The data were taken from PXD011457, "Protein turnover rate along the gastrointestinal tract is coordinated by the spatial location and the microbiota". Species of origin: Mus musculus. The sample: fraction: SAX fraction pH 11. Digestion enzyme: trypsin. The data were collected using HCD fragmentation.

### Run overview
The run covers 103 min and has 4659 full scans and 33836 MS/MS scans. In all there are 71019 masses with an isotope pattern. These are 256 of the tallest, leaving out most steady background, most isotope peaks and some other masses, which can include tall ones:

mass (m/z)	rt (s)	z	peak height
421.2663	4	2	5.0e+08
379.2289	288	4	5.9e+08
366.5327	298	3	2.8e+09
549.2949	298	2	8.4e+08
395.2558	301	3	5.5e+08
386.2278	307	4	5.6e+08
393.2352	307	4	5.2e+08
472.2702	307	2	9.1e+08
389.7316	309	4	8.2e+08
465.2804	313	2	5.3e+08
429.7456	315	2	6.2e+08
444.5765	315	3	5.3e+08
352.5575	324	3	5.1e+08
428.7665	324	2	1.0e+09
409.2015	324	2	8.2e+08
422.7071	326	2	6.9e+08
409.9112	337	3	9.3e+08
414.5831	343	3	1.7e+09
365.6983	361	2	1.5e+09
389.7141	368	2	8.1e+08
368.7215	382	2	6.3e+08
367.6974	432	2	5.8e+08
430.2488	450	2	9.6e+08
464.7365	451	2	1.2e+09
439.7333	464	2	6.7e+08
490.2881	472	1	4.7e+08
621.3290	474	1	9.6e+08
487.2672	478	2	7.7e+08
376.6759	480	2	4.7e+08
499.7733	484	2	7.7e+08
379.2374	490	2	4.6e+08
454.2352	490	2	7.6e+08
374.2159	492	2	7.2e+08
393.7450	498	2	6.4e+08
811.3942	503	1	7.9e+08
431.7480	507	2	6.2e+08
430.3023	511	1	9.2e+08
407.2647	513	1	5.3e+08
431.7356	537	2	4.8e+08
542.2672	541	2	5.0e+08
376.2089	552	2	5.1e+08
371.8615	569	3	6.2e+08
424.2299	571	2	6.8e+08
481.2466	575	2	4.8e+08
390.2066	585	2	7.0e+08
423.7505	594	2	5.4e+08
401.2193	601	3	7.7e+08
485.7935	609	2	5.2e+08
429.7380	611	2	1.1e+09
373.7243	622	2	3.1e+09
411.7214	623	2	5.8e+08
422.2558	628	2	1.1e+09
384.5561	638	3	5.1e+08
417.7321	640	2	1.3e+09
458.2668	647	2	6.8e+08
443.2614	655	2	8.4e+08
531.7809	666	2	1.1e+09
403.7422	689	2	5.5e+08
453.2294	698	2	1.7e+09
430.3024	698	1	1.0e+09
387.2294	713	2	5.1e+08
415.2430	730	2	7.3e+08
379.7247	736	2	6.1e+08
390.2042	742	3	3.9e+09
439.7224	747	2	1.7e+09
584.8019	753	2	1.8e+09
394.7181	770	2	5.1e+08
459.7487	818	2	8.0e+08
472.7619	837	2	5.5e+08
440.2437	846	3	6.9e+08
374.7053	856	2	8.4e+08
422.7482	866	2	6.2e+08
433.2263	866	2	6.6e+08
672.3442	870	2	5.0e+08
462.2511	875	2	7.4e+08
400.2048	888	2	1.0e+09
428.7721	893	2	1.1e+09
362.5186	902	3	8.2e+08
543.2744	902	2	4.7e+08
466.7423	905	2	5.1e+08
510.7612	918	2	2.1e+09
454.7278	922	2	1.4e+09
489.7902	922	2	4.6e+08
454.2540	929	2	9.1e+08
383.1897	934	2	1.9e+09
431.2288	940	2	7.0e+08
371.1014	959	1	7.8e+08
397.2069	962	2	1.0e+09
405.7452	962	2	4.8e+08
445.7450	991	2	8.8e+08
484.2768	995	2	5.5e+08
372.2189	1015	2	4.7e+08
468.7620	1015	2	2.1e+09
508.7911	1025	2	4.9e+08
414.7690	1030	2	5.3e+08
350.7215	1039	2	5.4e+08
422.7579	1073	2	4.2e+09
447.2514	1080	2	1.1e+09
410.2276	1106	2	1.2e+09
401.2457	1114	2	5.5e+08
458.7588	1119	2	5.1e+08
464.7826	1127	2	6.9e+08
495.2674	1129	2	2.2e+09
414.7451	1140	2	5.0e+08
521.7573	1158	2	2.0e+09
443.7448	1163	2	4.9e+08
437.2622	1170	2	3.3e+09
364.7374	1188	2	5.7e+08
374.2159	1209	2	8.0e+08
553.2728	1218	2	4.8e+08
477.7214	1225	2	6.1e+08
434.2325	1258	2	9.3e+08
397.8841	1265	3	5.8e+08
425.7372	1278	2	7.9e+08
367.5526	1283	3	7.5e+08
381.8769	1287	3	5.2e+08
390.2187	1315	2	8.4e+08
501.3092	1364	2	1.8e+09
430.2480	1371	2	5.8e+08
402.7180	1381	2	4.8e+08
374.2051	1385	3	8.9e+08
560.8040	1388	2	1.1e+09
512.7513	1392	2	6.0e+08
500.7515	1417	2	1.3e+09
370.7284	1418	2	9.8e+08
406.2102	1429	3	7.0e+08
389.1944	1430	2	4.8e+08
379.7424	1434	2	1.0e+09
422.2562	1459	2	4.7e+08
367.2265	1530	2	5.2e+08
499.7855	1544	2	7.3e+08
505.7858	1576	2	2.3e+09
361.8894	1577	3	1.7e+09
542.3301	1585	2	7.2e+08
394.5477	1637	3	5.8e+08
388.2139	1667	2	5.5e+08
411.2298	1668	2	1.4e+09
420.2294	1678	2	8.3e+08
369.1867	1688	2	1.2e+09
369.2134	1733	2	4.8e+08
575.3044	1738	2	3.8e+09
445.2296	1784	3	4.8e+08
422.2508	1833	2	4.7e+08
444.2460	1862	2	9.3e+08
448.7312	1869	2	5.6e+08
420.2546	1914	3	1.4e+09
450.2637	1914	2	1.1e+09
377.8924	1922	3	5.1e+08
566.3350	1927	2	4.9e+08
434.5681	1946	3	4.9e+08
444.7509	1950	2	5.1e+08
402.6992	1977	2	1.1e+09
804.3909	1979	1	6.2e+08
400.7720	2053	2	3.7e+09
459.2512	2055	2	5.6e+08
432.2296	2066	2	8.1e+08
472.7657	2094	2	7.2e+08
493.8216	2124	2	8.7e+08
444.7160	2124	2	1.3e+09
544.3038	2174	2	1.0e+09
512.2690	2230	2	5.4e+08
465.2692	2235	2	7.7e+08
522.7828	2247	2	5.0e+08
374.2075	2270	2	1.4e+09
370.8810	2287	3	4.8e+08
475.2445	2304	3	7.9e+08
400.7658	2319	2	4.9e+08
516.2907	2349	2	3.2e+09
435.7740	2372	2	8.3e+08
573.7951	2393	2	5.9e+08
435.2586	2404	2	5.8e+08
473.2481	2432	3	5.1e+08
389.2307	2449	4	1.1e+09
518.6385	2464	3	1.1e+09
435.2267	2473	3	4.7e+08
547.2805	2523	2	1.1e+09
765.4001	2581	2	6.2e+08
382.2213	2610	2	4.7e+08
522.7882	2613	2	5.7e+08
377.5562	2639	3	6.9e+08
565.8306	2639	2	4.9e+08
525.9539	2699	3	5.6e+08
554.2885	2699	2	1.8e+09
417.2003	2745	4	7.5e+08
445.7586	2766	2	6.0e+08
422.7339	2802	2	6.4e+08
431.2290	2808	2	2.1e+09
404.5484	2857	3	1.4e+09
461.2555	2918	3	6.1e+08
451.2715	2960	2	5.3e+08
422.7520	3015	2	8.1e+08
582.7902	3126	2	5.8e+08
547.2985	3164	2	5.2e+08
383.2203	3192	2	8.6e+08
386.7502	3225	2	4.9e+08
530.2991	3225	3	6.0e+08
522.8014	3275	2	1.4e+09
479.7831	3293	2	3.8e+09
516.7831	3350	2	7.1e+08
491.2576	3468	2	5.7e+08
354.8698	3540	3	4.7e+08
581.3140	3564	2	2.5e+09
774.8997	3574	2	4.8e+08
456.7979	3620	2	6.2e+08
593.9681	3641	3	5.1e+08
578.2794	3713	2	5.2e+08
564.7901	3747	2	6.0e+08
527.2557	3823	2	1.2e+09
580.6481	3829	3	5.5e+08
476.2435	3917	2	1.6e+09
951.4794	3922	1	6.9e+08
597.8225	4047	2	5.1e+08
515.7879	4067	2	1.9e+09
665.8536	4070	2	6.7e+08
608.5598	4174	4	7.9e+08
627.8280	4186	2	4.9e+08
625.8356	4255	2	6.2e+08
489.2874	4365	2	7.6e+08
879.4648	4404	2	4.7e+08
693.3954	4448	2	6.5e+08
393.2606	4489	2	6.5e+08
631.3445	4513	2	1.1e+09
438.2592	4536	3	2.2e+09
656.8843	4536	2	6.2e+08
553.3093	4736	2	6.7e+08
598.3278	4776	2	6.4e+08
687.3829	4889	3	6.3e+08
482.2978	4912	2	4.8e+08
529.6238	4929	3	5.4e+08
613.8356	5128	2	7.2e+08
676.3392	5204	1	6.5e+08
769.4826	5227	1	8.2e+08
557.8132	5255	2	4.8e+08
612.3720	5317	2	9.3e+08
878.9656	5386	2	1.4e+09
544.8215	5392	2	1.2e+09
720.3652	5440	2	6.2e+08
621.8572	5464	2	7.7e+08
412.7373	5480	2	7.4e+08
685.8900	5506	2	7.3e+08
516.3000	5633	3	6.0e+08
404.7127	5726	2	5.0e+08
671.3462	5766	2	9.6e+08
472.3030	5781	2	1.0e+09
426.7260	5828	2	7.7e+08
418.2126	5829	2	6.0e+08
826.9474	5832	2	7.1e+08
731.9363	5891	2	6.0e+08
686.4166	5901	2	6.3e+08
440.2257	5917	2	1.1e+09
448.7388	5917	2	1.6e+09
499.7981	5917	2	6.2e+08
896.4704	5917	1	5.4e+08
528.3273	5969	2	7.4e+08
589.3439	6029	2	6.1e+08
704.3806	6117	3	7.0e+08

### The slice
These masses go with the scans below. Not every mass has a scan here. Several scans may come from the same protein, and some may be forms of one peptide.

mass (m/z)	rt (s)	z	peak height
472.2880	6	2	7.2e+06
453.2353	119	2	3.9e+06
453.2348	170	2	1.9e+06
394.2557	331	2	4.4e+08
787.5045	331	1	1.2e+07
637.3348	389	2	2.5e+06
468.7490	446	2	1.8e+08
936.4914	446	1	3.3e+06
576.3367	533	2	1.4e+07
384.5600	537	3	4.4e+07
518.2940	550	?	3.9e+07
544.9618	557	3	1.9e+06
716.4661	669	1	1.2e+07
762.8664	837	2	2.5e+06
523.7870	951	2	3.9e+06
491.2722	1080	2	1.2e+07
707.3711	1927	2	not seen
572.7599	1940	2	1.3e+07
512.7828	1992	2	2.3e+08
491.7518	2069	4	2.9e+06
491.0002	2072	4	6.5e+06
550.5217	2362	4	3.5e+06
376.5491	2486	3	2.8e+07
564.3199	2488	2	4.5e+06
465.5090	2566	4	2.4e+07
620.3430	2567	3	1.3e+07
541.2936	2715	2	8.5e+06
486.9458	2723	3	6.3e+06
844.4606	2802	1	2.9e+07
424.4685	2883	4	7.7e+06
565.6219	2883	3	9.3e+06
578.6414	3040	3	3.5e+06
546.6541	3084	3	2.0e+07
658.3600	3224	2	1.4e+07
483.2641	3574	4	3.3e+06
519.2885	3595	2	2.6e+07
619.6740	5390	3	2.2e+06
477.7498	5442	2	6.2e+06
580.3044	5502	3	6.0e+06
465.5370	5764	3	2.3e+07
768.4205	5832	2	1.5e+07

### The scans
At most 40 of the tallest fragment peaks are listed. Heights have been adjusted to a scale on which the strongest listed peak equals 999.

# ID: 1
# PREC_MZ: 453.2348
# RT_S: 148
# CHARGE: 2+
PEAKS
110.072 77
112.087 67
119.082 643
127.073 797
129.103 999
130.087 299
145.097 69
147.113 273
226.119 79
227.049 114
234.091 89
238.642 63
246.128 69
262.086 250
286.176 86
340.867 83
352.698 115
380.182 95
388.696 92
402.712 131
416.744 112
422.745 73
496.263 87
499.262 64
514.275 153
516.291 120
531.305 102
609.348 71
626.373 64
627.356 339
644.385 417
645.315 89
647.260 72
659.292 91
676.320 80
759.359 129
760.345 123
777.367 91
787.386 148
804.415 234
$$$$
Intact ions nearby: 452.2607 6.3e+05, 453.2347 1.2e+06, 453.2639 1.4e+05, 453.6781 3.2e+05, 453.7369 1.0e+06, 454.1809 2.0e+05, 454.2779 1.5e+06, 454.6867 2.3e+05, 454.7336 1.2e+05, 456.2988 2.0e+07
Proposed peptide: TC(cam)IRNNK
Match probability: 0.99
Source protein: Small ribosomal subunit protein mS40 (Mrps18b, Q99N84)
Annotated peaks: Imm-R-17 at 112.09; y1-18 at 129.10; y1-17 at 130.09; y1 at 147.11; a2 at 234.09; b2 at 262.09; b6^2 at 380.18; y6^2 at 402.71; y4-17 at 514.28; y4 at 531.31; y5-17 at 627.36; y5 at 644.39; b5 at 645.32; b6 at 759.36; y6-17 at 787.39; y6 at 804.42

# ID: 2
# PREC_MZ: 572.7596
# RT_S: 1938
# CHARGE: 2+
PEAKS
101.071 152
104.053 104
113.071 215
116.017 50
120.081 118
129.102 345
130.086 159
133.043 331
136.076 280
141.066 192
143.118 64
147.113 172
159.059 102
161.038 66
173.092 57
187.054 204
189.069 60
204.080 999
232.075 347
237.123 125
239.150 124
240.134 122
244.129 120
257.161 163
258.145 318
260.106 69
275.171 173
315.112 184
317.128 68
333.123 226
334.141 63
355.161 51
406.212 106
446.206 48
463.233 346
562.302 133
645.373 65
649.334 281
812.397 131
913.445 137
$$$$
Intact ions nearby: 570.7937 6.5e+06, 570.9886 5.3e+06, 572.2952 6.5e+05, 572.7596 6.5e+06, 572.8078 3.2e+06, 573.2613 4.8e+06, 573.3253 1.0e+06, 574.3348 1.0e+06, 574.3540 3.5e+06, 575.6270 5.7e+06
Proposed peptide: C(cam)ATYSVGMQK
Match probability: 0.99
Source protein: Rhophilin-2 (Rhpn2, Q8BWR8)
Annotated peaks: Imm-Q at 101.07; Imm-M at 104.05; y1-18 at 129.10; y1-17 at 130.09; a1 at 133.04; Imm-Y at 136.08; y1 at 147.11; int AT at 173.09; int GM at 189.07; a2 at 204.08; b2 at 232.08; int SVG at 244.13; y2-18 at 257.16; y2-17 at 258.15; int MQ at 260.11; y2 at 275.17; b3-18 at 315.11; int GMQ at 317.13; b3 at 333.12; y3 at 406.21; y4-17 at 446.21; y4 at 463.23; y5 at 562.30; y6 at 649.33; y7 at 812.40; y8 at 913.45

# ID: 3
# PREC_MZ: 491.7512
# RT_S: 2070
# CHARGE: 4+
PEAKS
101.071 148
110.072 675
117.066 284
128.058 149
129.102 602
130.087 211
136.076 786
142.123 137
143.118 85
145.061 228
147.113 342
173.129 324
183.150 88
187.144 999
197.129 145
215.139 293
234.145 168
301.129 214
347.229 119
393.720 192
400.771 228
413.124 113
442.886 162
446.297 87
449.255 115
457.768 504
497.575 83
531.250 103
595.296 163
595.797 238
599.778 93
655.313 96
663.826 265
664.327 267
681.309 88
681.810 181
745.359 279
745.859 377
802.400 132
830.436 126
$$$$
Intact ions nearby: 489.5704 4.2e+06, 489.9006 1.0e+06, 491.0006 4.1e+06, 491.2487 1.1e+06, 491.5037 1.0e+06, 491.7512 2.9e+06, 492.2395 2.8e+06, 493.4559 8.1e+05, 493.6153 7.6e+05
Proposed peptide: GSLTLYHC(cam)DNRNNRLK selected as M+3
Match probability: 0.90
Source protein: Polypeptide N-acetylgalactosaminyltransferase 5 (Galnt5, Q8C102)
Annotated peaks: Imm-H at 110.07; a2 at 117.07; y1-18 at 129.10; y1-17 at 130.09; Imm-Y at 136.08; b2 at 145.06; y1 at 147.11; int LT-28 at 187.14; int LT-18 at 197.13; int LT at 215.14; int YH at 301.13; int HC(cam)D at 413.12; y10^3 at 442.89; y7-17^2 at 449.26; y7^2 at 457.77; y9^2 at 595.30; y9^2 iso1 at 595.80; y10-17^2 at 655.31; y10^2 at 663.83; y10^2 iso1 at 664.33; y11^2 at 745.36; y11^2 iso1 at 745.86

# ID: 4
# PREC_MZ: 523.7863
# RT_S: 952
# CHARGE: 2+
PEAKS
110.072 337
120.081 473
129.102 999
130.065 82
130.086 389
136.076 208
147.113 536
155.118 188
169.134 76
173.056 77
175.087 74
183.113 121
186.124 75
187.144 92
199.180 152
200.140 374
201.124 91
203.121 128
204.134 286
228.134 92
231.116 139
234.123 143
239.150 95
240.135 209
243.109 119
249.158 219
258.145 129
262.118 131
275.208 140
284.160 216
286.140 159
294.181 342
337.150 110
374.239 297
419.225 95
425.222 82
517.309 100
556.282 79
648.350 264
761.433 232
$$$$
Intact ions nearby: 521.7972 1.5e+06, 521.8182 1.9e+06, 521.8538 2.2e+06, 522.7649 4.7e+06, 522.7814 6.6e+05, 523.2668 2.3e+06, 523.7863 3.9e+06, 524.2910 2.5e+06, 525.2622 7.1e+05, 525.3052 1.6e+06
Proposed peptide: GDILMNQKK
Match probability: 0.99
Source protein: Protein O-mannosyl-transferase TMTC3 (Tmtc3, Q8BRH0)
Annotated peaks: y1-18 at 129.10; y1-17 at 130.09; y1 at 147.11; b2 at 173.06; a3 at 258.15; y2 at 275.21; b3 at 286.14; y4 at 517.31; y5 at 648.35; y6 at 761.43

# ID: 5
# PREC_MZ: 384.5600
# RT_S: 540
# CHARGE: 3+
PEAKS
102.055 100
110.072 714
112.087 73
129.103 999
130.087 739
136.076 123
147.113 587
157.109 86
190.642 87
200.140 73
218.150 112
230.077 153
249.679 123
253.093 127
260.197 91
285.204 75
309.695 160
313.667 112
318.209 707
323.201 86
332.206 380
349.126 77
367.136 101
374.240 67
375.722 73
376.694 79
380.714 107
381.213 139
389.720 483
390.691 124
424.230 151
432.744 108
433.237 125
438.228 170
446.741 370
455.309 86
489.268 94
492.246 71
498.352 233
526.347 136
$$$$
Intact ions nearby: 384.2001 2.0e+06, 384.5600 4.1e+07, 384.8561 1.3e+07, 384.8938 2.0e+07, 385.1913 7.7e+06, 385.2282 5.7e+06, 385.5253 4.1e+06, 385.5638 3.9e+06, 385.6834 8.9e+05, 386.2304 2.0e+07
Proposed peptide: RKLGAHDNLK
Match probability: 0.99
Source protein: Fatty acid-binding protein, intestinal (Fabp2, P55050)
Annotated peaks: Imm-H at 110.07; Imm-R-17 at 112.09; y1-18 at 129.10; y1-17 at 130.09; y1 at 147.11; b3-18^2 at 190.64; int DN at 230.08; int HD at 253.09; y2 at 260.20; b2 at 285.20; y5^2 at 313.67; b6-18^2 at 323.20; b6^2 at 332.21; int HDN at 367.14; y3 at 374.24; b7-18^2 at 380.71; b7^2 at 389.72; b8-17^2 at 438.23; b8^2 at 446.74; b4 at 455.31; y4 at 489.27; a5 at 498.35; b5 at 526.35

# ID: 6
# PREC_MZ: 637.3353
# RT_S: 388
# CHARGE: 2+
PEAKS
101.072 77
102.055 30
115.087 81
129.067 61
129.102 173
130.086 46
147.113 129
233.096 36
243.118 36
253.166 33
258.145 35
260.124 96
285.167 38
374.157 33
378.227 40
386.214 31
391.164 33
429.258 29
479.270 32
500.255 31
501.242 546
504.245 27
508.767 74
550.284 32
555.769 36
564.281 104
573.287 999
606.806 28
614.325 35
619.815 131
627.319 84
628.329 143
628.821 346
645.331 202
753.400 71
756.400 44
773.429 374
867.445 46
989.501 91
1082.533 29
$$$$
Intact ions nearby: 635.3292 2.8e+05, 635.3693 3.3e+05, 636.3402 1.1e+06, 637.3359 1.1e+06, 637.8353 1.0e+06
Proposed peptide: GARTDLRNNEK
Match probability: 0.99
Source protein: Osteoclast-stimulating factor 1 (Ostf1, Q62422)
Annotated peaks: a2 at 101.07; Imm-E at 102.06; b2 at 129.07; y1-18 at 129.10; y1-17 at 130.09; y1 at 147.11; y2-18 at 258.15; b3 at 285.17; b4 at 386.21; b5 at 501.24; y4 at 504.25; b10-17^2 at 555.77; b10^2 at 564.28; b6 at 614.33; precursor-18^2 at 628.33; precursor-17^2 at 628.82; b7-17 at 753.40; y6-17 at 756.40; y6 at 773.43; b8-17 at 867.45; y8 at 989.50

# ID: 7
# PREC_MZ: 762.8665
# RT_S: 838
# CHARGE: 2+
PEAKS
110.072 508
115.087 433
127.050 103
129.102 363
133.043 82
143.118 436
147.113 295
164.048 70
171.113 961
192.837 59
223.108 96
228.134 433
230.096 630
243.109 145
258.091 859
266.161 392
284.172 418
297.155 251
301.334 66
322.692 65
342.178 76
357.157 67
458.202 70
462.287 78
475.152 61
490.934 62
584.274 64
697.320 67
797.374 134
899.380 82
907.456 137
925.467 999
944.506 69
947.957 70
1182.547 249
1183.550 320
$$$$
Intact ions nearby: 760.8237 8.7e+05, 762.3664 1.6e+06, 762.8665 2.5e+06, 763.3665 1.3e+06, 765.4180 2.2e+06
Proposed peptide: VAGNPC(cam)PIC(cam)RDHK selected as M+1
Match probability: 0.99
Source protein: Small ribosomal subunit protein mS40 (Mrps18b, Q99N84)
Annotated peaks: Imm-H at 110.07; y1-18 at 129.10; Imm-C(cam) at 133.04; a2 at 143.12; y1 at 147.11; b2 at 171.11; b3 at 228.13; int PC(cam)-28 at 230.10; int AGN at 243.11; int PC(cam) at 258.09; y2-18 at 266.16; y2 at 284.17; b4 at 342.18; y5-18 at 697.32; y7-18 at 907.46; y7 at 925.47; y9 at 1182.55; y9 iso1 at 1183.55

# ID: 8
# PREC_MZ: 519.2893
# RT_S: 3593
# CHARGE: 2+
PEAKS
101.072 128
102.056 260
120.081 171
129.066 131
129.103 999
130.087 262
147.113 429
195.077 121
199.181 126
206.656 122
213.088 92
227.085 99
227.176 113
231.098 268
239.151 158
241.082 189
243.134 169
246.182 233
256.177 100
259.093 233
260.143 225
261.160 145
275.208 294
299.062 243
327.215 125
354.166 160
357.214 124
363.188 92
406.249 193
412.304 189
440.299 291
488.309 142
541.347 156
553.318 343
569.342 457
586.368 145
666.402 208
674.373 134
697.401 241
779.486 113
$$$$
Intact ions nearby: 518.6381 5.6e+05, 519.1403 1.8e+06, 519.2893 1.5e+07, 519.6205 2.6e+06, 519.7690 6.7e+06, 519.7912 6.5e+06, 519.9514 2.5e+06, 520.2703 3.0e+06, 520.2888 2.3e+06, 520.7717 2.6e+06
Proposed peptide: EELLFMKK
Match probability: 0.99
Source protein: Keratin, type I cytoskeletal 18 (Krt18, P05784) (or a close relative)
Annotated peaks: a1 at 102.06; Imm-F at 120.08; y1-18 at 129.10; y1-17 at 130.09; y1 at 147.11; a2 at 231.10; b2-18 at 241.08; b2 at 259.09; y2 at 275.21; b3-18 at 354.17; y3 at 406.25; y4 at 553.32; y5 at 666.40; y6 at 779.49
Likely also present: VRALEQANGELEVK, 3+, precursor 519.29. Ions: y2 at 246.18; b2 at 256.18; b3 at 327.22; b4 at 440.30; y4 at 488.31; b5 at 569.34; y6 at 674.37; b6 at 697.40

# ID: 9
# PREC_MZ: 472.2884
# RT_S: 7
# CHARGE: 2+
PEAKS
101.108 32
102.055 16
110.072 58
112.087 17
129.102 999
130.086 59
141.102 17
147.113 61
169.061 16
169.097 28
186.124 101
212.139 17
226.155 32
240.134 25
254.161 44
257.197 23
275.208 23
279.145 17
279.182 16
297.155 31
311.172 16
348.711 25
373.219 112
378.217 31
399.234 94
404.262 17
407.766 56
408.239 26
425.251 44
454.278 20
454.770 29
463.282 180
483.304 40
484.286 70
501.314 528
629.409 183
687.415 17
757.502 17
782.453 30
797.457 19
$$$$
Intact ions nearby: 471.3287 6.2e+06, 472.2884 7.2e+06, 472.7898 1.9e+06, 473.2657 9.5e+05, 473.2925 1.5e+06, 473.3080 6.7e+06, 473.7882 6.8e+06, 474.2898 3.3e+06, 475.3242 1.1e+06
Proposed peptide: EGKKPRTK
Match probability: 0.99
Source protein: Small ribosomal subunit protein eS6 (Rps6, P62754)
Annotated peaks: Imm-K at 101.11; a1 at 102.06; Imm-R-17 at 112.09; y1-18 at 129.10; y1-17 at 130.09; y1 at 147.11; b2-18 at 169.06; int GK at 186.12; int KP at 226.16; int PR at 254.16; int KK at 257.20; b3-18 at 297.16; b6^2 at 348.71; b7^2 at 399.23; y3 at 404.26; y7^2 at 407.77; b4-18 at 425.25; precursor-18^2 at 463.28; y4-18 at 483.30; y4-17 at 484.29; y4 at 501.31; y5 at 629.41; y6 at 757.50; b7 at 797.46

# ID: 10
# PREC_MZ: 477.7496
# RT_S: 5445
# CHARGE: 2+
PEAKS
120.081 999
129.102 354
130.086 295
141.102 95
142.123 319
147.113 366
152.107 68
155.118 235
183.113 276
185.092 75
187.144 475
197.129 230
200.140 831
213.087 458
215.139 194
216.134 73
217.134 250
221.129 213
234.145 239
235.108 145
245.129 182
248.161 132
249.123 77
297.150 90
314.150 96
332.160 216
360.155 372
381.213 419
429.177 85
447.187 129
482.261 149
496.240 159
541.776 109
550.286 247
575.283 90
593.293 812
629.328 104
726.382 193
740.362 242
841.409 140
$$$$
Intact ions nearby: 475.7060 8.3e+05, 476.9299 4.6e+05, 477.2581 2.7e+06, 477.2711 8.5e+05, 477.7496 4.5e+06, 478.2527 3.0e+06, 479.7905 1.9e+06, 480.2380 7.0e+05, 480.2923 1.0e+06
Proposed peptide: ITFPDFSK
Match probability: 0.99
Source protein: Rhophilin-2 (Rhpn2, Q8BWR8)
Annotated peaks: Imm-F at 120.08; y1-18 at 129.10; y1-17 at 130.09; y1 at 147.11; int PD-28 at 185.09; a2 at 187.14; b2-18 at 197.13; int PD at 213.09; b2 at 215.14; y2-18 at 216.13; int FP-28 at 217.13; int TF-28 at 221.13; y2 at 234.15; int FS at 235.11; int FP at 245.13; int TF at 249.12; y5^2 at 297.15; int FPD at 360.16; y3 at 381.21; int PDFS at 447.19; y4 at 496.24; y5-18 at 575.28; y5 at 593.29; y6 at 740.36; y7 at 841.41

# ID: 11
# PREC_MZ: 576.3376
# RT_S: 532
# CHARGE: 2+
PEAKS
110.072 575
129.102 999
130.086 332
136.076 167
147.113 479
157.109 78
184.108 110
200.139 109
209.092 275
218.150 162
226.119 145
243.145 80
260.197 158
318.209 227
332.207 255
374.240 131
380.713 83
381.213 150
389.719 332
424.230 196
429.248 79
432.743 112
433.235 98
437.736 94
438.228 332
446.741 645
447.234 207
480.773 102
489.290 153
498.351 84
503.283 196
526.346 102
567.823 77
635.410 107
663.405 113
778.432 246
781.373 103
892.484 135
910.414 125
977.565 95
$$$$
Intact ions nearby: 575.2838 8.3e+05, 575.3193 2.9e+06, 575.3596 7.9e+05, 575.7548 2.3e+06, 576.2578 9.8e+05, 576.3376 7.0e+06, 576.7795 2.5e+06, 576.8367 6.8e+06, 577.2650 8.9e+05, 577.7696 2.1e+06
Same neutral mass as scan 5, at another charge and at about the same time. Shared peaks include that scan's b5, b6^2, b7^2, b8^2, y1, y2 and y3.
Proposed peptide: RKLGAHDNLK
Match probability: 0.99
Source protein: Fatty acid-binding protein, intestinal (Fabp2, P55050)
Annotated peaks: Imm-H at 110.07; y1-18 at 129.10; y1-17 at 130.09; y1 at 147.11; y2 at 260.20; b6^2 at 332.21; y3 at 374.24; b7-18^2 at 380.71; b7^2 at 389.72; b8-18^2 at 437.74; b8-17^2 at 438.23; b8^2 at 446.74; a5 at 498.35; b9^2 at 503.28; b5 at 526.35; precursor-17^2 at 567.82; a6 at 635.41; b6 at 663.41; b7 at 778.43

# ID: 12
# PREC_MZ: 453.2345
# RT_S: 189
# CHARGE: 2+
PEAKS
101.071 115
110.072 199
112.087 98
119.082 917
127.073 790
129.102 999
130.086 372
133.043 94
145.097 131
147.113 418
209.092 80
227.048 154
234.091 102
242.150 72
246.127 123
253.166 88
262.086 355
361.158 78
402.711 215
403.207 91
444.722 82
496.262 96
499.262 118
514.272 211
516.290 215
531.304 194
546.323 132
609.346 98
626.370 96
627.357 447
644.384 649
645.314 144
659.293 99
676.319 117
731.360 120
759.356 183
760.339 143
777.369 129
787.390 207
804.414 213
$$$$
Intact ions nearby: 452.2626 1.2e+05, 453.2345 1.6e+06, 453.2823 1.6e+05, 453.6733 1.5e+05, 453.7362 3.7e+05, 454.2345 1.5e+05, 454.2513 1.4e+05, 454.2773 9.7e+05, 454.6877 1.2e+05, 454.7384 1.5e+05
Same precursor as scan 1. Shared peaks include scan 1's b2, b5, b6, y1, y4, y5, y6 and y6^2.
Proposed peptide: TC(cam)IRNNK
Match probability: 0.99
Source protein: Small ribosomal subunit protein mS40 (Mrps18b, Q99N84)
Annotated peaks: Imm-R-17 at 112.09; y1-18 at 129.10; y1-17 at 130.09; Imm-C(cam) at 133.04; y1 at 147.11; a2 at 234.09; b2 at 262.09; y6^2 at 402.71; precursor-17^2 at 444.72; y4-17 at 514.27; y4 at 531.30; y5-17 at 627.36; y5 at 644.38; b5 at 645.31; a6 at 731.36; b6 at 759.36; y6-17 at 787.39; y6 at 804.41

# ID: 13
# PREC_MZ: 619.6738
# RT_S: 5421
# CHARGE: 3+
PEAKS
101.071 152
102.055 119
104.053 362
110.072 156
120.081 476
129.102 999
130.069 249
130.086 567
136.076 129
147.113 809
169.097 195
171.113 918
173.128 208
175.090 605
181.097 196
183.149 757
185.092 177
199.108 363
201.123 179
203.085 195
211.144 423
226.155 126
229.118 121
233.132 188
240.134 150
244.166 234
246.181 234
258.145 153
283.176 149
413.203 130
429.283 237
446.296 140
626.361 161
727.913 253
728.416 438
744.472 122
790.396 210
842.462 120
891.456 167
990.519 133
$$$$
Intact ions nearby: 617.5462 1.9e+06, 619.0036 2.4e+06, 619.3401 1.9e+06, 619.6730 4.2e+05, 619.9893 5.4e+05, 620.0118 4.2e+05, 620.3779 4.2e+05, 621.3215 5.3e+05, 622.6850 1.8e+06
Proposed peptide: ENRLLLQSIGETNIEK
Match probability: 0.85
Source protein: Zinc finger CCHC domain-containing protein 10 (Zcchc10, Q9CX48)
Annotated peaks: Imm-Q at 101.07; a1 at 102.06; y1-18 at 129.10; y2-17^2 at 130.07; y1-17 at 130.09; y1 at 147.11; y2-18 at 258.15; b5 at 626.36; y7 at 790.40; y9 at 990.52

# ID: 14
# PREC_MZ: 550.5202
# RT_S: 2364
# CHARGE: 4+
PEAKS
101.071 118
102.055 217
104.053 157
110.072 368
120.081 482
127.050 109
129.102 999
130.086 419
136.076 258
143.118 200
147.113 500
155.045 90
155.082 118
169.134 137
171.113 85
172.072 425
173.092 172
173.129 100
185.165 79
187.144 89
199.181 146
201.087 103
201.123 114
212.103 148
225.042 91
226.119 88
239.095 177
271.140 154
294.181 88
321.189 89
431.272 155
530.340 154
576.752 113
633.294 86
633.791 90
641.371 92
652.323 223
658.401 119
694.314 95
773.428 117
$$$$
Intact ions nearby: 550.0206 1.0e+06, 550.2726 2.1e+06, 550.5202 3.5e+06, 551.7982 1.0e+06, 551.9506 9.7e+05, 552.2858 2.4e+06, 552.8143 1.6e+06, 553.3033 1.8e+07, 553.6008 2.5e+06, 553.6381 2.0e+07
Proposed peptide: AENHELKVEEN(deam)MDQVQRK selected as M+1
Match probability: 0.65
Next best: AEN(deam)HELKVEENMDQVQRK selected as M+1 [0.15]; AENHELKVEENMDQVQRK selected as M+2 [0.10]
The extra dalton could be deamidation or an isotope peak.
Source protein: Polypeptide N-acetylgalactosaminyltransferase 5 (Galnt5, Q8C102)
Annotated peaks (best match): Imm-Q at 101.07; Imm-E at 102.06; Imm-M at 104.05; Imm-H at 110.07; y1-18 at 129.10; y1-17 at 130.09; y1 at 147.11; a2 at 173.09; b2 at 201.09; y5-17^2 at 321.19; y3 at 431.27; y4 at 530.34; y5-17 at 641.37; y5 at 658.40; b6 at 694.31; y6 at 773.43

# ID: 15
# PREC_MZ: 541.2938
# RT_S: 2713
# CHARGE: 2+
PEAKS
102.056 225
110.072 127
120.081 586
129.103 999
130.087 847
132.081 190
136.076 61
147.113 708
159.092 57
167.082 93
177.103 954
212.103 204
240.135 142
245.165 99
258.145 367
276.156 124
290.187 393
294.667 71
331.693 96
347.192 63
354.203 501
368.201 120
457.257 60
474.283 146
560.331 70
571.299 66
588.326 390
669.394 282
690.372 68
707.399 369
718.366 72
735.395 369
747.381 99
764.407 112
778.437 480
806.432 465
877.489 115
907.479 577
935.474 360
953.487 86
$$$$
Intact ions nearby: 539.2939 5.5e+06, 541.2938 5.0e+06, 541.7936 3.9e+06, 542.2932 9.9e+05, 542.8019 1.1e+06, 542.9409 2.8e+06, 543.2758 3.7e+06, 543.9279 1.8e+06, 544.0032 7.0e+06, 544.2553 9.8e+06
Proposed peptide: (cam)-FIRNFAEK
Match probability: 0.90
Source protein: ATP synthase F(0) complex subunit g, mitochondrial (Atp5mg, Q9CPQ8)
Annotated peaks: Imm-E at 102.06; Imm-F at 120.08; y1-18 at 129.10; y1-17 at 130.09; y1 at 147.11; a1 at 177.10; y2-18 at 258.15; y2 at 276.16; a2 at 290.19; b4^2 at 294.67; y3 at 347.19; b5^2 at 368.20; b3-17 at 457.26; b3 at 474.28; a4 at 560.33; b4-17 at 571.30; b4 at 588.33; a5 at 707.40; b5-17 at 718.37; b5 at 735.40; y6-17 at 747.38; y6 at 764.41; a6 at 778.44; b6 at 806.43; y7 at 877.49; a7 at 907.48; b7 at 935.47

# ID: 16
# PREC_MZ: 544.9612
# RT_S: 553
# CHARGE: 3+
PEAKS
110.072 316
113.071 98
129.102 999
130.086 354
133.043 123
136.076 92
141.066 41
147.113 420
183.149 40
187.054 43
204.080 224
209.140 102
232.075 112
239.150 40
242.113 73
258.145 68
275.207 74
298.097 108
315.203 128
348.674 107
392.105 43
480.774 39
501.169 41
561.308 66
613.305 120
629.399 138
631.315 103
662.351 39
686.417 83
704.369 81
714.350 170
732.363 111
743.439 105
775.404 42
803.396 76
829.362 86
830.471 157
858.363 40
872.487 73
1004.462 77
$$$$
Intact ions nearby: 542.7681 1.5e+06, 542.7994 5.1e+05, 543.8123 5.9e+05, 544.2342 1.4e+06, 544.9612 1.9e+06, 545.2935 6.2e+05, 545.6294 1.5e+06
Proposed peptide: VRSGGSSTASGGPGSLKK
Match probability: 0.90
Source protein: Splicing factor, arginine/serine-rich 19 (Scaf1, Q5U4C3)
Annotated peaks: y1-18 at 129.10; y1-17 at 130.09; y1 at 147.11; b2-17 at 239.15; int PGS at 242.11; int GSL at 258.15; y2 at 275.21; y6^2 at 315.20; b7-18 at 613.31; y6 at 629.40; b7 at 631.32; y7 at 686.42; a8 at 704.37; b8-18 at 714.35; b8 at 732.36; y8 at 743.44; a9 at 775.40; b9 at 803.40; y9 at 830.47

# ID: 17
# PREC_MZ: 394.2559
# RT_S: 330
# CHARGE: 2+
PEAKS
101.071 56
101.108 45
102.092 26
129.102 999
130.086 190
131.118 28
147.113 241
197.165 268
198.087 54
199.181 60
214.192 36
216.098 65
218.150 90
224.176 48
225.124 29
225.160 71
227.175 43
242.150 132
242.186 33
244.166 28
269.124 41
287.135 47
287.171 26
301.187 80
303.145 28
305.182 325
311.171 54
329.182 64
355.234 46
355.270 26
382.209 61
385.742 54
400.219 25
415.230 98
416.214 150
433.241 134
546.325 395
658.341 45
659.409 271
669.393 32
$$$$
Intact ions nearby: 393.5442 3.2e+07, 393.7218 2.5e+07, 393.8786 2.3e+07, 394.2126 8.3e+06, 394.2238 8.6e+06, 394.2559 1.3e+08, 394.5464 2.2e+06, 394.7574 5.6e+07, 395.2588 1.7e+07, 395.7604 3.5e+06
Proposed peptide: KIIQSAK
Match probability: 0.99
Source protein: ATP synthase F(0) complex subunit g, mitochondrial (Atp5mg, Q9CPQ8)
Annotated peaks: Imm-Q at 101.07; a1 at 101.11; y1-18 at 129.10; y1-17 at 130.09; y1 at 147.11; int QS-18 at 198.09; int II-28 at 199.18; a2 at 214.19; int QS at 216.10; y2 at 218.15; b2-18 at 224.18; b2-17 at 225.16; int II at 227.18; int IQ at 242.15; b2 at 242.19; int QSA-18 at 269.12; int QSA at 287.14; y3-18 at 287.17; y3 at 305.18; int IQS-18 at 311.17; int IQS at 329.18; int IIQ at 355.23; b3 at 355.27; precursor-17^2 at 385.74; int IQSA at 400.22; y4-18 at 415.23; y4-17 at 416.21; y4 at 433.24; y5 at 546.33; y6 at 659.41

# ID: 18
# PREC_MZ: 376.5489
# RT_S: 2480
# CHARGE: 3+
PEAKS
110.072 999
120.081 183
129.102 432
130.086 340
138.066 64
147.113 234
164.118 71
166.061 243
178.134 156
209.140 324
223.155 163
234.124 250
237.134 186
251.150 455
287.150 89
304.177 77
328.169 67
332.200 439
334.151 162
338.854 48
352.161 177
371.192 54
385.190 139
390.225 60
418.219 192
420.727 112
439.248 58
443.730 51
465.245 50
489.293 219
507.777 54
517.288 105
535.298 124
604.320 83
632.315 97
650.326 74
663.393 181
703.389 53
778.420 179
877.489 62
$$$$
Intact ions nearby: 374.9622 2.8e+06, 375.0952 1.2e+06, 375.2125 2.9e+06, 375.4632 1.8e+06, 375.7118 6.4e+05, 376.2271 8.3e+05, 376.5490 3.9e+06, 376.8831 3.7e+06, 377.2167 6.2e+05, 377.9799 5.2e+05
Proposed peptide: LHVDFRNVK
Match probability: 0.99
Source protein: Small ribosomal subunit protein mS40 (Mrps18b, Q99N84)
Annotated peaks: Imm-H at 110.07; Imm-F at 120.08; y1-18 at 129.10; y1-17 at 130.09; y1 at 147.11; int HV-28 at 209.14; a2 at 223.16; int HV at 237.13; b2 at 251.15; int FR at 304.18; y5^2 at 332.20; y8^3 at 338.85; int HVD at 352.16; int FRN at 418.22; y7^2 at 439.25; b4 at 465.25; y8^2 at 507.78; int FRNV at 517.29; y5 at 663.39; y6 at 778.42; y7 at 877.49

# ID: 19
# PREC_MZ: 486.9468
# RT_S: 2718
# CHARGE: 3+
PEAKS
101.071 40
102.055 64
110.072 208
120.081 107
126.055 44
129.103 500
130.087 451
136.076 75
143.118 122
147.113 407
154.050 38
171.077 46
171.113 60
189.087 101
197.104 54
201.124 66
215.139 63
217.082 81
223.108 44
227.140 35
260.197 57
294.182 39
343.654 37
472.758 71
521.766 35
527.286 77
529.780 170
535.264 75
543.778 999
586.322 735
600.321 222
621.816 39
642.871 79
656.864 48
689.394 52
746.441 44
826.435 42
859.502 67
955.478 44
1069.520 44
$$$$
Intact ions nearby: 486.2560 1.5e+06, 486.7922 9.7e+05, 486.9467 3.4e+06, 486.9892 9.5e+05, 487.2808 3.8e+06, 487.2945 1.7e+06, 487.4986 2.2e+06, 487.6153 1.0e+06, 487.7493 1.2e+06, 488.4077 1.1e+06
Proposed peptide: AVRMRTGAENLLK
Match probability: 0.90
Source protein: Rhophilin-2 (Rhpn2, Q8BWR8)
Annotated peaks: Imm-E at 102.06; y1-18 at 129.10; y1-17 at 130.09; a2 at 143.12; y1 at 147.11; b2 at 171.11; y2 at 260.20; b10-17^2 at 535.26; b10^2 at 543.78; b11^2 at 600.32; b12^2 at 656.86; b8-17 at 826.44; b9-17 at 955.48; b10-17 at 1069.52

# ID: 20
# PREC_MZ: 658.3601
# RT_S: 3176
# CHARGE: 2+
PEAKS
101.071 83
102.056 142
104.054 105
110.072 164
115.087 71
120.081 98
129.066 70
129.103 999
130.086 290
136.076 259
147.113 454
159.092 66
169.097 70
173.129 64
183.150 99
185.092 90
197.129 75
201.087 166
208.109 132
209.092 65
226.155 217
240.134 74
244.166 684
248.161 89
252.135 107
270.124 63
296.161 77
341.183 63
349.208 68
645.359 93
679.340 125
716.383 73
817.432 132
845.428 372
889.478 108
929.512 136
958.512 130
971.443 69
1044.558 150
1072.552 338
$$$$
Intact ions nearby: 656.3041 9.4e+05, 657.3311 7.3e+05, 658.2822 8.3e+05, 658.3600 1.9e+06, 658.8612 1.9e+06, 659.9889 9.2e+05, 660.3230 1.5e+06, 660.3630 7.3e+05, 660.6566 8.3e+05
Proposed peptide: NFNRALELNPK
Match probability: 0.99
Source protein: Protein O-mannosyl-transferase TMTC3 (Tmtc3, Q8BRH0)
Annotated peaks: Imm-E at 102.06; Imm-F at 120.08; y1-18 at 129.10; y1-17 at 130.09; y1 at 147.11; y2-18 at 226.16; y2 at 244.17; y3-17 at 341.18; b6 at 716.38; a7 at 817.43; b7 at 845.43; b8 at 958.51; a9 at 1044.56; b9 at 1072.55

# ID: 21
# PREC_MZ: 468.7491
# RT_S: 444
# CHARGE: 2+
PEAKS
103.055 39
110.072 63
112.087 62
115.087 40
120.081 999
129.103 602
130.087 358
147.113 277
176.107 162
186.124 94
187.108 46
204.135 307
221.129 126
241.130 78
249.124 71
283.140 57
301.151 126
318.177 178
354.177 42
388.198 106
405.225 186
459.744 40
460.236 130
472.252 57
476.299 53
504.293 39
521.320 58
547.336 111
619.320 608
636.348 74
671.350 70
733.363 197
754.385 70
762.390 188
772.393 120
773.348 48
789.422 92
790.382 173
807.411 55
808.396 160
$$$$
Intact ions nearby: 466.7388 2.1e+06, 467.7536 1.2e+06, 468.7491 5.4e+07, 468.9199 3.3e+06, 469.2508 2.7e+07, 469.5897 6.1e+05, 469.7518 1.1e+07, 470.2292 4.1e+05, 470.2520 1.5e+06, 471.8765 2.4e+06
Proposed peptide: FTRVDNGK
Match probability: 0.99
Source protein: Fatty acid-binding protein, intestinal (Fabp2, P55050)
Annotated peaks: Imm-R-17 at 112.09; Imm-F at 120.08; y1-18 at 129.10; y1-17 at 130.09; y1 at 147.11; y2-18 at 186.12; y2-17 at 187.11; y2 at 204.14; a2 at 221.13; b2 at 249.12; y3-17 at 301.15; y3 at 318.18; b3-17 at 388.20; b3 at 405.23; precursor-18^2 at 459.74; precursor-17^2 at 460.24; int TRVD at 472.25; a4 at 476.30; b4 at 504.29; b5 at 619.32; y6-17 at 671.35; b6 at 733.36; a7 at 762.39; y7-17 at 772.39; y7 at 789.42; b7 at 790.38

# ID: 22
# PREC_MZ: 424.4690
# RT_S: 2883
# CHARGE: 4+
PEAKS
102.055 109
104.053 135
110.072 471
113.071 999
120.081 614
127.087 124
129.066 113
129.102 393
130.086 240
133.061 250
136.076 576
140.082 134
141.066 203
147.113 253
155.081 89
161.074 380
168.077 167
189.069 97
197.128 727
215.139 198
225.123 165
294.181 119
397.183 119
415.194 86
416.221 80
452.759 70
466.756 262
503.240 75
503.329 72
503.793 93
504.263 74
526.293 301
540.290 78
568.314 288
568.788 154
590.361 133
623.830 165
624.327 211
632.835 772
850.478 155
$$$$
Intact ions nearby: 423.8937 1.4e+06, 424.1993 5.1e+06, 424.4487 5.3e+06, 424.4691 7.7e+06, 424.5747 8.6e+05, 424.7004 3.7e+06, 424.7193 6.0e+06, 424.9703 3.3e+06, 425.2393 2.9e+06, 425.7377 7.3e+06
Proposed peptide: ELGMEERPYSSRLK
Match probability: 0.99
Source protein: ADP-ribosylhydrolase ARH3 (Adprs, Q8CG72)
Annotated peaks: a1 at 102.06; Imm-M at 104.05; y1-18 at 129.10; y1-17 at 130.09; Imm-Y at 136.08; y1 at 147.11; a2 at 215.14; b2-18 at 225.12; int EER-18 at 397.18; int EER at 415.19; y4 at 503.33; y8^2 at 503.79; y9^2 at 568.31; y5 at 590.36; y10-18^2 at 623.83; y10-17^2 at 624.33; y10^2 at 632.84; y7 at 850.48

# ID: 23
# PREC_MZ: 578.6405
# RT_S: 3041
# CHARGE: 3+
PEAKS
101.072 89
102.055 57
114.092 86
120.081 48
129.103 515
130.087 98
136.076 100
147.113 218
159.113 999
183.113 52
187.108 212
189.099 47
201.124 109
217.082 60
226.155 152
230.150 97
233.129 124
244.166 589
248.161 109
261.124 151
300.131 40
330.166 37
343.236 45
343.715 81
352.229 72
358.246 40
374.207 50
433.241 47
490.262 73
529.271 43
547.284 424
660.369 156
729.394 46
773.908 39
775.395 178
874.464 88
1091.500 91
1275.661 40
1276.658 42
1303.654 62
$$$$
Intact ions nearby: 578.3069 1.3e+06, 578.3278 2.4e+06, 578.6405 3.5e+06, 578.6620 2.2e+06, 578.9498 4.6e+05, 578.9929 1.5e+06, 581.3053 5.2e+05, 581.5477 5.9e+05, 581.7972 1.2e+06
Proposed peptide: SVISRSSQSESEIVPK selected as M+1
Match probability: 0.85
Source protein: HBS1-like protein (Hbs1l, Q69ZS7)
Annotated peaks: Imm-Q at 101.07; Imm-E at 102.06; y1-18 at 129.10; y1-17 at 130.09; y1 at 147.11; a2 at 159.11; b2 at 187.11; y2-18 at 226.16; y2 at 244.17; int SEI at 330.17; y3 at 343.24; y14^2 at 773.91

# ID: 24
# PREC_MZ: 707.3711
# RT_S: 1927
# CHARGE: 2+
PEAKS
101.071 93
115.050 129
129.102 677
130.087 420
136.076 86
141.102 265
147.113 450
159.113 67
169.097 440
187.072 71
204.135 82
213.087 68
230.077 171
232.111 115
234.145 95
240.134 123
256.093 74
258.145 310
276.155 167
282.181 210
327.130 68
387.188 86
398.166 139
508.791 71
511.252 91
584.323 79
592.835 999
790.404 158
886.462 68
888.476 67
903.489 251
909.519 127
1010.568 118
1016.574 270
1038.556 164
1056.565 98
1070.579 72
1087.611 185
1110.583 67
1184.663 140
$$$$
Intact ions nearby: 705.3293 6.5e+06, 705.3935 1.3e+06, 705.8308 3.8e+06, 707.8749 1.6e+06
Proposed peptide: GGDPALIRETQEK
Match probability: 0.99
Source protein: Serine--tRNA ligase, cytoplasmic (Sars1, P26638)
Annotated peaks: Imm-Q at 101.07; b2 at 115.05; y1-18 at 129.10; y1-17 at 130.09; int PA-28 at 141.10; y1 at 147.11; int PA at 169.10; int DP at 213.09; b3 at 230.08; y2-18 at 258.15; y2 at 276.16; int PAL at 282.18; b4 at 327.13; y3-17 at 387.19; b5 at 398.17; y8^2 at 508.79; b6 at 511.25; y10-17^2 at 584.32; y10^2 at 592.84; y6 at 790.40; y7-17 at 886.46; y7 at 903.49; y8 at 1016.57; y9-17 at 1070.58; y9 at 1087.61; y10 at 1184.66

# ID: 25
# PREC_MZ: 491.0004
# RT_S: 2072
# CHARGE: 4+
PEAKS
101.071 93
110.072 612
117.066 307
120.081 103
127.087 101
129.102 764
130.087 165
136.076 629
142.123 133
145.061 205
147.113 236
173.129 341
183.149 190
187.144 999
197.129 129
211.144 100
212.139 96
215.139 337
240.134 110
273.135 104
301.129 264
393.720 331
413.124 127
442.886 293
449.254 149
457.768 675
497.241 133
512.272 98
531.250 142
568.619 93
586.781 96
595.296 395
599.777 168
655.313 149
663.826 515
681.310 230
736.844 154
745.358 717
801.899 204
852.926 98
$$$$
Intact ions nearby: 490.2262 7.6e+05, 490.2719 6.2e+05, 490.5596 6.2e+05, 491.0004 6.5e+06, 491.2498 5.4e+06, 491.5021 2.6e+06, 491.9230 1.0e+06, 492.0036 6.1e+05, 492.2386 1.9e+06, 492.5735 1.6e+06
Proposed peptide: GSLTLYHC(cam)DNRNNRLK
Match probability: 0.99
Source protein: Polypeptide N-acetylgalactosaminyltransferase 5 (Galnt5, Q8C102)
Annotated peaks: Imm-H at 110.07; a2 at 117.07; y1-18 at 129.10; y1-17 at 130.09; Imm-Y at 136.08; b2 at 145.06; y1 at 147.11; int LT-28 at 187.14; int LT-18 at 197.13; int LT at 215.14; b3-18 at 240.13; int YH-28 at 273.14; int YH at 301.13; int HC(cam)D at 413.12; y10^3 at 442.89; y7-17^2 at 449.25; y7^2 at 457.77; y11^3 at 497.24; y13^3 at 568.62; y9-17^2 at 586.78; y9^2 at 595.30; y10-17^2 at 655.31; y10^2 at 663.83; y11-17^2 at 736.84; y11^2 at 745.36; y12^2 at 801.90

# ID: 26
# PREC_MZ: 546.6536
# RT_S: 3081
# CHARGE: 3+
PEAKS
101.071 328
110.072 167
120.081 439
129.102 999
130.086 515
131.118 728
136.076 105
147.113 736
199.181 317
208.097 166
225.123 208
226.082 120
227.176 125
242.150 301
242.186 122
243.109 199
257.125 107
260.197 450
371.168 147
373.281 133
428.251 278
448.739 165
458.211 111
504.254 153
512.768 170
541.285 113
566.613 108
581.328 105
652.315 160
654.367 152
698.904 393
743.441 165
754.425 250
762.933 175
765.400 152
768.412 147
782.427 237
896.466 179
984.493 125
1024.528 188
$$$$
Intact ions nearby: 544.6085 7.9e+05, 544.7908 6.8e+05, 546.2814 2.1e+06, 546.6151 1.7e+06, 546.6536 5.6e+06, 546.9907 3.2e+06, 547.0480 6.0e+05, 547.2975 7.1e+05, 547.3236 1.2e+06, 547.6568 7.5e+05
Proposed peptide: LQNQRAALNQQILK
Match probability: 0.99
Source protein: Rhophilin-2 (Rhpn2, Q8BWR8)
Annotated peaks: Imm-Q at 101.07; y1-18 at 129.10; y1-17 at 130.09; y1 at 147.11; b2-17 at 225.12; b2 at 242.15; y2-18 at 242.19; y2 at 260.20; int QNQ at 371.17; y3 at 373.28; y12^2 at 698.90; y6 at 743.44; y13-17^2 at 754.43; y13^2 at 762.93; b7-17 at 765.40; b7 at 782.43

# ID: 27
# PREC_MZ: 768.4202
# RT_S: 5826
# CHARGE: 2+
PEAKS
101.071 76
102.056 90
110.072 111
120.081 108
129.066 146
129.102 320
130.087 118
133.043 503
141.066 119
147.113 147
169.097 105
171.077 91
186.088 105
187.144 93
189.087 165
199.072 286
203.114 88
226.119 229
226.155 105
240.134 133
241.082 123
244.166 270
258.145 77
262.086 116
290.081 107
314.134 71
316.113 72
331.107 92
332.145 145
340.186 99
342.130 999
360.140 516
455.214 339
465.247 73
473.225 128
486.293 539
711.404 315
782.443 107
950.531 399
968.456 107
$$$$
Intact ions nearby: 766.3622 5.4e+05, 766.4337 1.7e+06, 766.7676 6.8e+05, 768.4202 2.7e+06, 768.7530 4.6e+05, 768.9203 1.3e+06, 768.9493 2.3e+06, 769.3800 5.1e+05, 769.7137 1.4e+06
Proposed peptide: (ac)-TDTLLPAAPQPLEK
Match probability: 0.99
Source protein: Rhophilin-2 (Rhpn2, Q8BWR8)
Annotated peaks: Imm-Q at 101.07; Imm-E at 102.06; y1-18 at 129.10; y1-17 at 130.09; y1 at 147.11; int PA at 169.10; int PQ at 226.12; int PAA at 240.13; b2-18 at 241.08; y2-18 at 258.15; a3 at 332.15; int PLE at 340.19; b3-18 at 342.13; b3 at 360.14; b4-18 at 455.21; int PAAPQ at 465.25; b4 at 473.23; y4 at 486.29; y6 at 711.40; y7 at 782.44; y9 at 950.53

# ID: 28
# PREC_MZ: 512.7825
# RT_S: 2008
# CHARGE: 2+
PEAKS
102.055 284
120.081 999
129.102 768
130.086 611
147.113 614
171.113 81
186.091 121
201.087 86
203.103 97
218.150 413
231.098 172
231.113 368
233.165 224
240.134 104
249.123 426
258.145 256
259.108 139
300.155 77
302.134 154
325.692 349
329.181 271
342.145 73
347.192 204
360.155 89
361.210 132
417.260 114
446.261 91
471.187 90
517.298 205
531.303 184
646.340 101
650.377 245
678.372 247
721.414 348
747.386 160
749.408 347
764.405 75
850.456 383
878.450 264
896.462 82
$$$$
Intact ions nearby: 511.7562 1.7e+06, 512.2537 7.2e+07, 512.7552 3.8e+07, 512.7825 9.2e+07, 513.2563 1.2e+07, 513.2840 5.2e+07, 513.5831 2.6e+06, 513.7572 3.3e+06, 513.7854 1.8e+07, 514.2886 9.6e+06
Against scan 15, this peptide measures about 57.02 Da lighter. Recurring here: that scan's y1, y3 and y6. Shifted by that mass: scan 15's b3 to 417.26, b4 to 531.30, b5 to 678.37, b6 to 749.41, b7 to 878.45.
Proposed peptide: FIRNFAEK
Match probability: 0.99
Source protein: ATP synthase F(0) complex subunit g, mitochondrial (Atp5mg, Q9CPQ8)
Annotated peaks: Imm-E at 102.06; Imm-F at 120.08; y1-18 at 129.10; y1-17 at 130.09; y1 at 147.11; int AE at 201.09; a2 at 233.17; y2-18 at 258.15; y3-18 at 329.18; y3 at 347.19; b3 at 417.26; b4 at 531.30; a5 at 650.38; b5 at 678.37; a6 at 721.41; b6 at 749.41; y6 at 764.41; a7 at 850.46; b7 at 878.45
Likely also present: EFTEAVEAK, 2+, precursor 512.25. Ions: y2 at 218.15; y4 at 446.26; y5 at 517.30; y6 at 646.34; y7 at 747.39

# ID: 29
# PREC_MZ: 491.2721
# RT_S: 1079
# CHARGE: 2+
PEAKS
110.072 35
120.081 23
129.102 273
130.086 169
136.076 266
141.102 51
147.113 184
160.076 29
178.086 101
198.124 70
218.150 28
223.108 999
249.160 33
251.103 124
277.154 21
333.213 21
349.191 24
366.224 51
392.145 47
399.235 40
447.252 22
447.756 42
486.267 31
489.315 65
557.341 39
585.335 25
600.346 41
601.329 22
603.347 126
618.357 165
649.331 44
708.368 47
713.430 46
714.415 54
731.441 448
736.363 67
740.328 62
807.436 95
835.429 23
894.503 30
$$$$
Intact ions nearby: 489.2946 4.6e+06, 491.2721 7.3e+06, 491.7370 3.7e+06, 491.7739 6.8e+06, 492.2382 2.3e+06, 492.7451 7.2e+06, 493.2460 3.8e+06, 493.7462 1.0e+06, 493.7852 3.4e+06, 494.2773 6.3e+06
Proposed peptide: SYLERSVK
Match probability: 0.99
Source protein: Prefoldin subunit 1 (Pfdn1, Q9CWM4)
Annotated peaks: y1-18 at 129.10; y1-17 at 130.09; Imm-Y at 136.08; y1 at 147.11; a2 at 223.11; int YL-28 at 249.16; b2 at 251.10; int YL at 277.15; y3 at 333.21; y6^2 at 366.22; int LER at 399.24; y7^2 at 447.76; int LERS at 486.27; y4 at 489.32; y5-18 at 600.35; y5-17 at 601.33; y5 at 618.36; b5 at 649.33; a6 at 708.37; y6-18 at 713.43; y6-17 at 714.42; y6 at 731.44; b6 at 736.36; a7 at 807.44; b7 at 835.43; y7 at 894.50

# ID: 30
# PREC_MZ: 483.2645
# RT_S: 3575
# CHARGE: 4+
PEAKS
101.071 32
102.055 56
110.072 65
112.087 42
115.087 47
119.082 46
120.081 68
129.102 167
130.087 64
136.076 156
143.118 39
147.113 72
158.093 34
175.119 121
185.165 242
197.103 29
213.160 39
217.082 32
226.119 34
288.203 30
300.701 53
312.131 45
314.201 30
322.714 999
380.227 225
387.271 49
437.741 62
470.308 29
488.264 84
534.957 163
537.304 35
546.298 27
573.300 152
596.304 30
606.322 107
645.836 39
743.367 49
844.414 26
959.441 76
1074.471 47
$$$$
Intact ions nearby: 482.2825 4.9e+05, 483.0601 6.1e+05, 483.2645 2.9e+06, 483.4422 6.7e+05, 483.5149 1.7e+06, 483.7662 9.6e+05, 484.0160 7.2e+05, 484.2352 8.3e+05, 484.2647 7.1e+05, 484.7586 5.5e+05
Proposed peptide: IVDGRVVSETN(deam)DTRVLR
Match probability: 0.99
Source protein: Keratin, type I cytoskeletal 18 (Krt18, P05784) (or a close relative)
Annotated peaks: Imm-E at 102.06; Imm-R-17 at 112.09; y1-17 at 158.09; y1 at 175.12; a2 at 185.17; b2 at 213.16; int SE at 217.08; y2 at 288.20; y5-17^2 at 314.20; y5^2 at 322.71; y6^2 at 380.23; y3 at 387.27; y7^2 at 437.74; int TRVL at 470.31; y8^2 at 488.26; y14^3 at 534.96; y15^3 at 573.30; y10^2 at 596.30; y16^3 at 606.32; y11^2 at 645.84

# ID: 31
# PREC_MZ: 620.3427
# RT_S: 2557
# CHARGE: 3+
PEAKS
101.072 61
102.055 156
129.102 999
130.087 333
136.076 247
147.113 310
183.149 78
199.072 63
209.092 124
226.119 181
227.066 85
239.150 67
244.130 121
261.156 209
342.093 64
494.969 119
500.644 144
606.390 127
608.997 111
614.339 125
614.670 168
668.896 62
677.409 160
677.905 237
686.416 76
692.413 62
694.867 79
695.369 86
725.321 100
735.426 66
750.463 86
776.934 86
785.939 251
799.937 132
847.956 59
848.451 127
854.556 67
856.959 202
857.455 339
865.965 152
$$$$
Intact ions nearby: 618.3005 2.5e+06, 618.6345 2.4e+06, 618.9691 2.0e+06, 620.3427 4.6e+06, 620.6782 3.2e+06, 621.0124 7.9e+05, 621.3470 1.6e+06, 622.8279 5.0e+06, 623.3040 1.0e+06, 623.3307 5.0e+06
Proposed peptide: EDDVRQYVVRKPLNK
Match probability: 0.90
Source protein: Small ribosomal subunit protein eS6 (Rps6, P62754)
Annotated peaks: Imm-Q at 101.07; a1 at 102.06; y1-18 at 129.10; y1-17 at 130.09; Imm-Y at 136.08; y1 at 147.11; b2-18 at 227.07; y2-17 at 244.13; y2 at 261.16; b3-18 at 342.09; y12^3 at 500.64; precursor-18^3 at 614.34; precursor-17^3 at 614.67; y11-17^2 at 692.41; b11^2 at 694.87; b11^2 iso1 at 695.37; b6-18 at 725.32; y12^2 at 750.46; b13^2 at 799.94; b14-18^2 at 847.96; b14-17^2 at 848.45; y7 at 854.56; b14^2 at 856.96; b14^2 iso1 at 857.46

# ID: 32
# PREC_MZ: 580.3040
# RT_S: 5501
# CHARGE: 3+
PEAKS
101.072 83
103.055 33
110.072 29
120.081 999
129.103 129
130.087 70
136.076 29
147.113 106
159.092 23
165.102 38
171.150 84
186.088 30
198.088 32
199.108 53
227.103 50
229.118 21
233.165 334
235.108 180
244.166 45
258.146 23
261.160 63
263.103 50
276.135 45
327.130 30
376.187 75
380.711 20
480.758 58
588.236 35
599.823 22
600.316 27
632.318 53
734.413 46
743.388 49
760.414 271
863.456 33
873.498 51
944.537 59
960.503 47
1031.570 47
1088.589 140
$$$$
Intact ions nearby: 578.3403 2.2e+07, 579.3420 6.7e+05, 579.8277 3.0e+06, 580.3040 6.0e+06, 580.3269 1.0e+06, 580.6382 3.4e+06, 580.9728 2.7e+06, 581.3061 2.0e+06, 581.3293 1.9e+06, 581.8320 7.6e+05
Proposed peptide: FLDFQGSAIPRTMQK
Match probability: 0.99
Source protein: Prostaglandin reductase-3 (Ptgr3, Q8BGC4)
Annotated peaks: Imm-Q at 101.07; Imm-F at 120.08; y1-18 at 129.10; y1-17 at 130.09; y1 at 147.11; int QG at 186.09; int LD at 229.12; a2 at 233.17; int DF-28 at 235.11; y2-17 at 258.15; b2 at 261.16; int DF at 263.10; int FQ at 276.14; b3 at 376.19; y6^2 at 380.71; y11-18^2 at 599.82; y11-17^2 at 600.32; y6-17 at 743.39; y6 at 760.41; y7 at 873.50; y8 at 944.54; y9 at 1031.57; y10 at 1088.59

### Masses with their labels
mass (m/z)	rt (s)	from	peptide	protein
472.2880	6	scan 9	EGKKPRTK	Rps6
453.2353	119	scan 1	TC(cam)IRNNK	Mrps18b
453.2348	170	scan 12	TC(cam)IRNNK	Mrps18b
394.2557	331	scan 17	KIIQSAK	Atp5mg
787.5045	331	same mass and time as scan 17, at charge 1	KIIQSAK	Atp5mg
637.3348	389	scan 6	GARTDLRNNEK	Ostf1
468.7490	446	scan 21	FTRVDNGK	Fabp2
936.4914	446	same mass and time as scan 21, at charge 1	FTRVDNGK	Fabp2
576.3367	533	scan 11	RKLGAHDNLK	Fabp2
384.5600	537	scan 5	RKLGAHDNLK	Fabp2
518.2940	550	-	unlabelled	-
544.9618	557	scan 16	VRSGGSSTASGGPGSLKK	Scaf1
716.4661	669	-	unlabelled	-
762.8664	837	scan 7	VAGNPC(cam)PIC(cam)RDHK selected as M+1	Mrps18b
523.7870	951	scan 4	GDILMNQKK	Tmtc3
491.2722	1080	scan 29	SYLERSVK	Pfdn1
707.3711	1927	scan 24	GGDPALIRETQEK	Sars1
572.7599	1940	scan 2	C(cam)ATYSVGMQK	Rhpn2
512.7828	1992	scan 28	FIRNFAEK	Atp5mg
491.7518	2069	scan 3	GSLTLYHC(cam)DNRNNRLK selected as M+3	Galnt5
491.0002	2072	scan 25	GSLTLYHC(cam)DNRNNRLK	Galnt5
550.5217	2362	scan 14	AENHELKVEEN(deam)MDQVQRK selected as M+1 (uncertain)	Galnt5
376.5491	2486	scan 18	LHVDFRNVK	Mrps18b
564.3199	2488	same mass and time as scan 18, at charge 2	LHVDFRNVK	Mrps18b
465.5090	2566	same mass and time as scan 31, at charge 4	EDDVRQYVVRKPLNK	Rps6
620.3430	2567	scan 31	EDDVRQYVVRKPLNK	Rps6
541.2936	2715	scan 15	(cam)-FIRNFAEK	Atp5mg
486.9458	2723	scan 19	AVRMRTGAENLLK	Rhpn2
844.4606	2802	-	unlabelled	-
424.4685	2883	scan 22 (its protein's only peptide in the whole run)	ELGMEERPYSSRLK	Adprs (rests on one peptide)
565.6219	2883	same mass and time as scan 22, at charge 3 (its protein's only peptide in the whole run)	ELGMEERPYSSRLK	Adprs (rests on one peptide)
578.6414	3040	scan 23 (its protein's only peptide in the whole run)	SVISRSSQSESEIVPK selected as M+1	Hbs1l (rests on one peptide)
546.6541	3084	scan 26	LQNQRAALNQQILK	Rhpn2
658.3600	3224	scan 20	NFNRALELNPK	Tmtc3
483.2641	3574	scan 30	IVDGRVVSETN(deam)DTRVLR	Krt18 (or a close relative)
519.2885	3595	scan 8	EELLFMKK	Krt18 (or a close relative)
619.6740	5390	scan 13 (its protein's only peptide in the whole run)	ENRLLLQSIGETNIEK	Zcchc10 (rests on one peptide)
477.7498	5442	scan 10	ITFPDFSK	Rhpn2
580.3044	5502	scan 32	FLDFQGSAIPRTMQK	Ptgr3
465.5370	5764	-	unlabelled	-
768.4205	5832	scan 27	(ac)-TDTLLPAAPQPLEK	Rhpn2

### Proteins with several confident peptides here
- Scans 1, 7, 12 and 18: 3 peptides of Small ribosomal subunit protein mS40 (Mrps18b, Q99N84). These scans cover residues 91-119 of its 254 residues.
- Scans 2, 10, 19, 26 and 27: 5 peptides of Rhophilin-2 (Rhpn2, Q8BWR8). These scans cover residues 2-15, 36-62, 482-489 and 604-613 of its 686 residues.
- Scans 3, 14 and 25: 2 peptides of Polypeptide N-acetylgalactosaminyltransferase 5 (Galnt5, Q8C102). These scans cover residues 90-107 and 856-871 of its 930 residues.
- Scans 4 and 20: 2 peptides of Protein O-mannosyl-transferase TMTC3 (Tmtc3, Q8BRH0). These scans cover residues 624-634 and 748-756 of its 920 residues.
- Scans 5, 11 and 21: 2 peptides of Fatty acid-binding protein, intestinal (Fabp2, P55050). These scans cover residues 29-38 and 94-101 of its 132 residues.
- Scans 8 and 30: 2 peptides of Keratin, type I cytoskeletal 18 (Krt18, P05784). These scans cover residues 201-208 and 406-422 of its 423 residues.
- Scans 9 and 31: 2 peptides of Small ribosomal subunit protein eS6 (Rps6, P62754). These scans cover residues 150-172 of its 249 residues.
- Scans 15, 17 and 28: 2 peptides of ATP synthase F(0) complex subunit g, mitochondrial (Atp5mg, Q9CPQ8). These scans cover residues 4-11 and 55-61 of its 103 residues.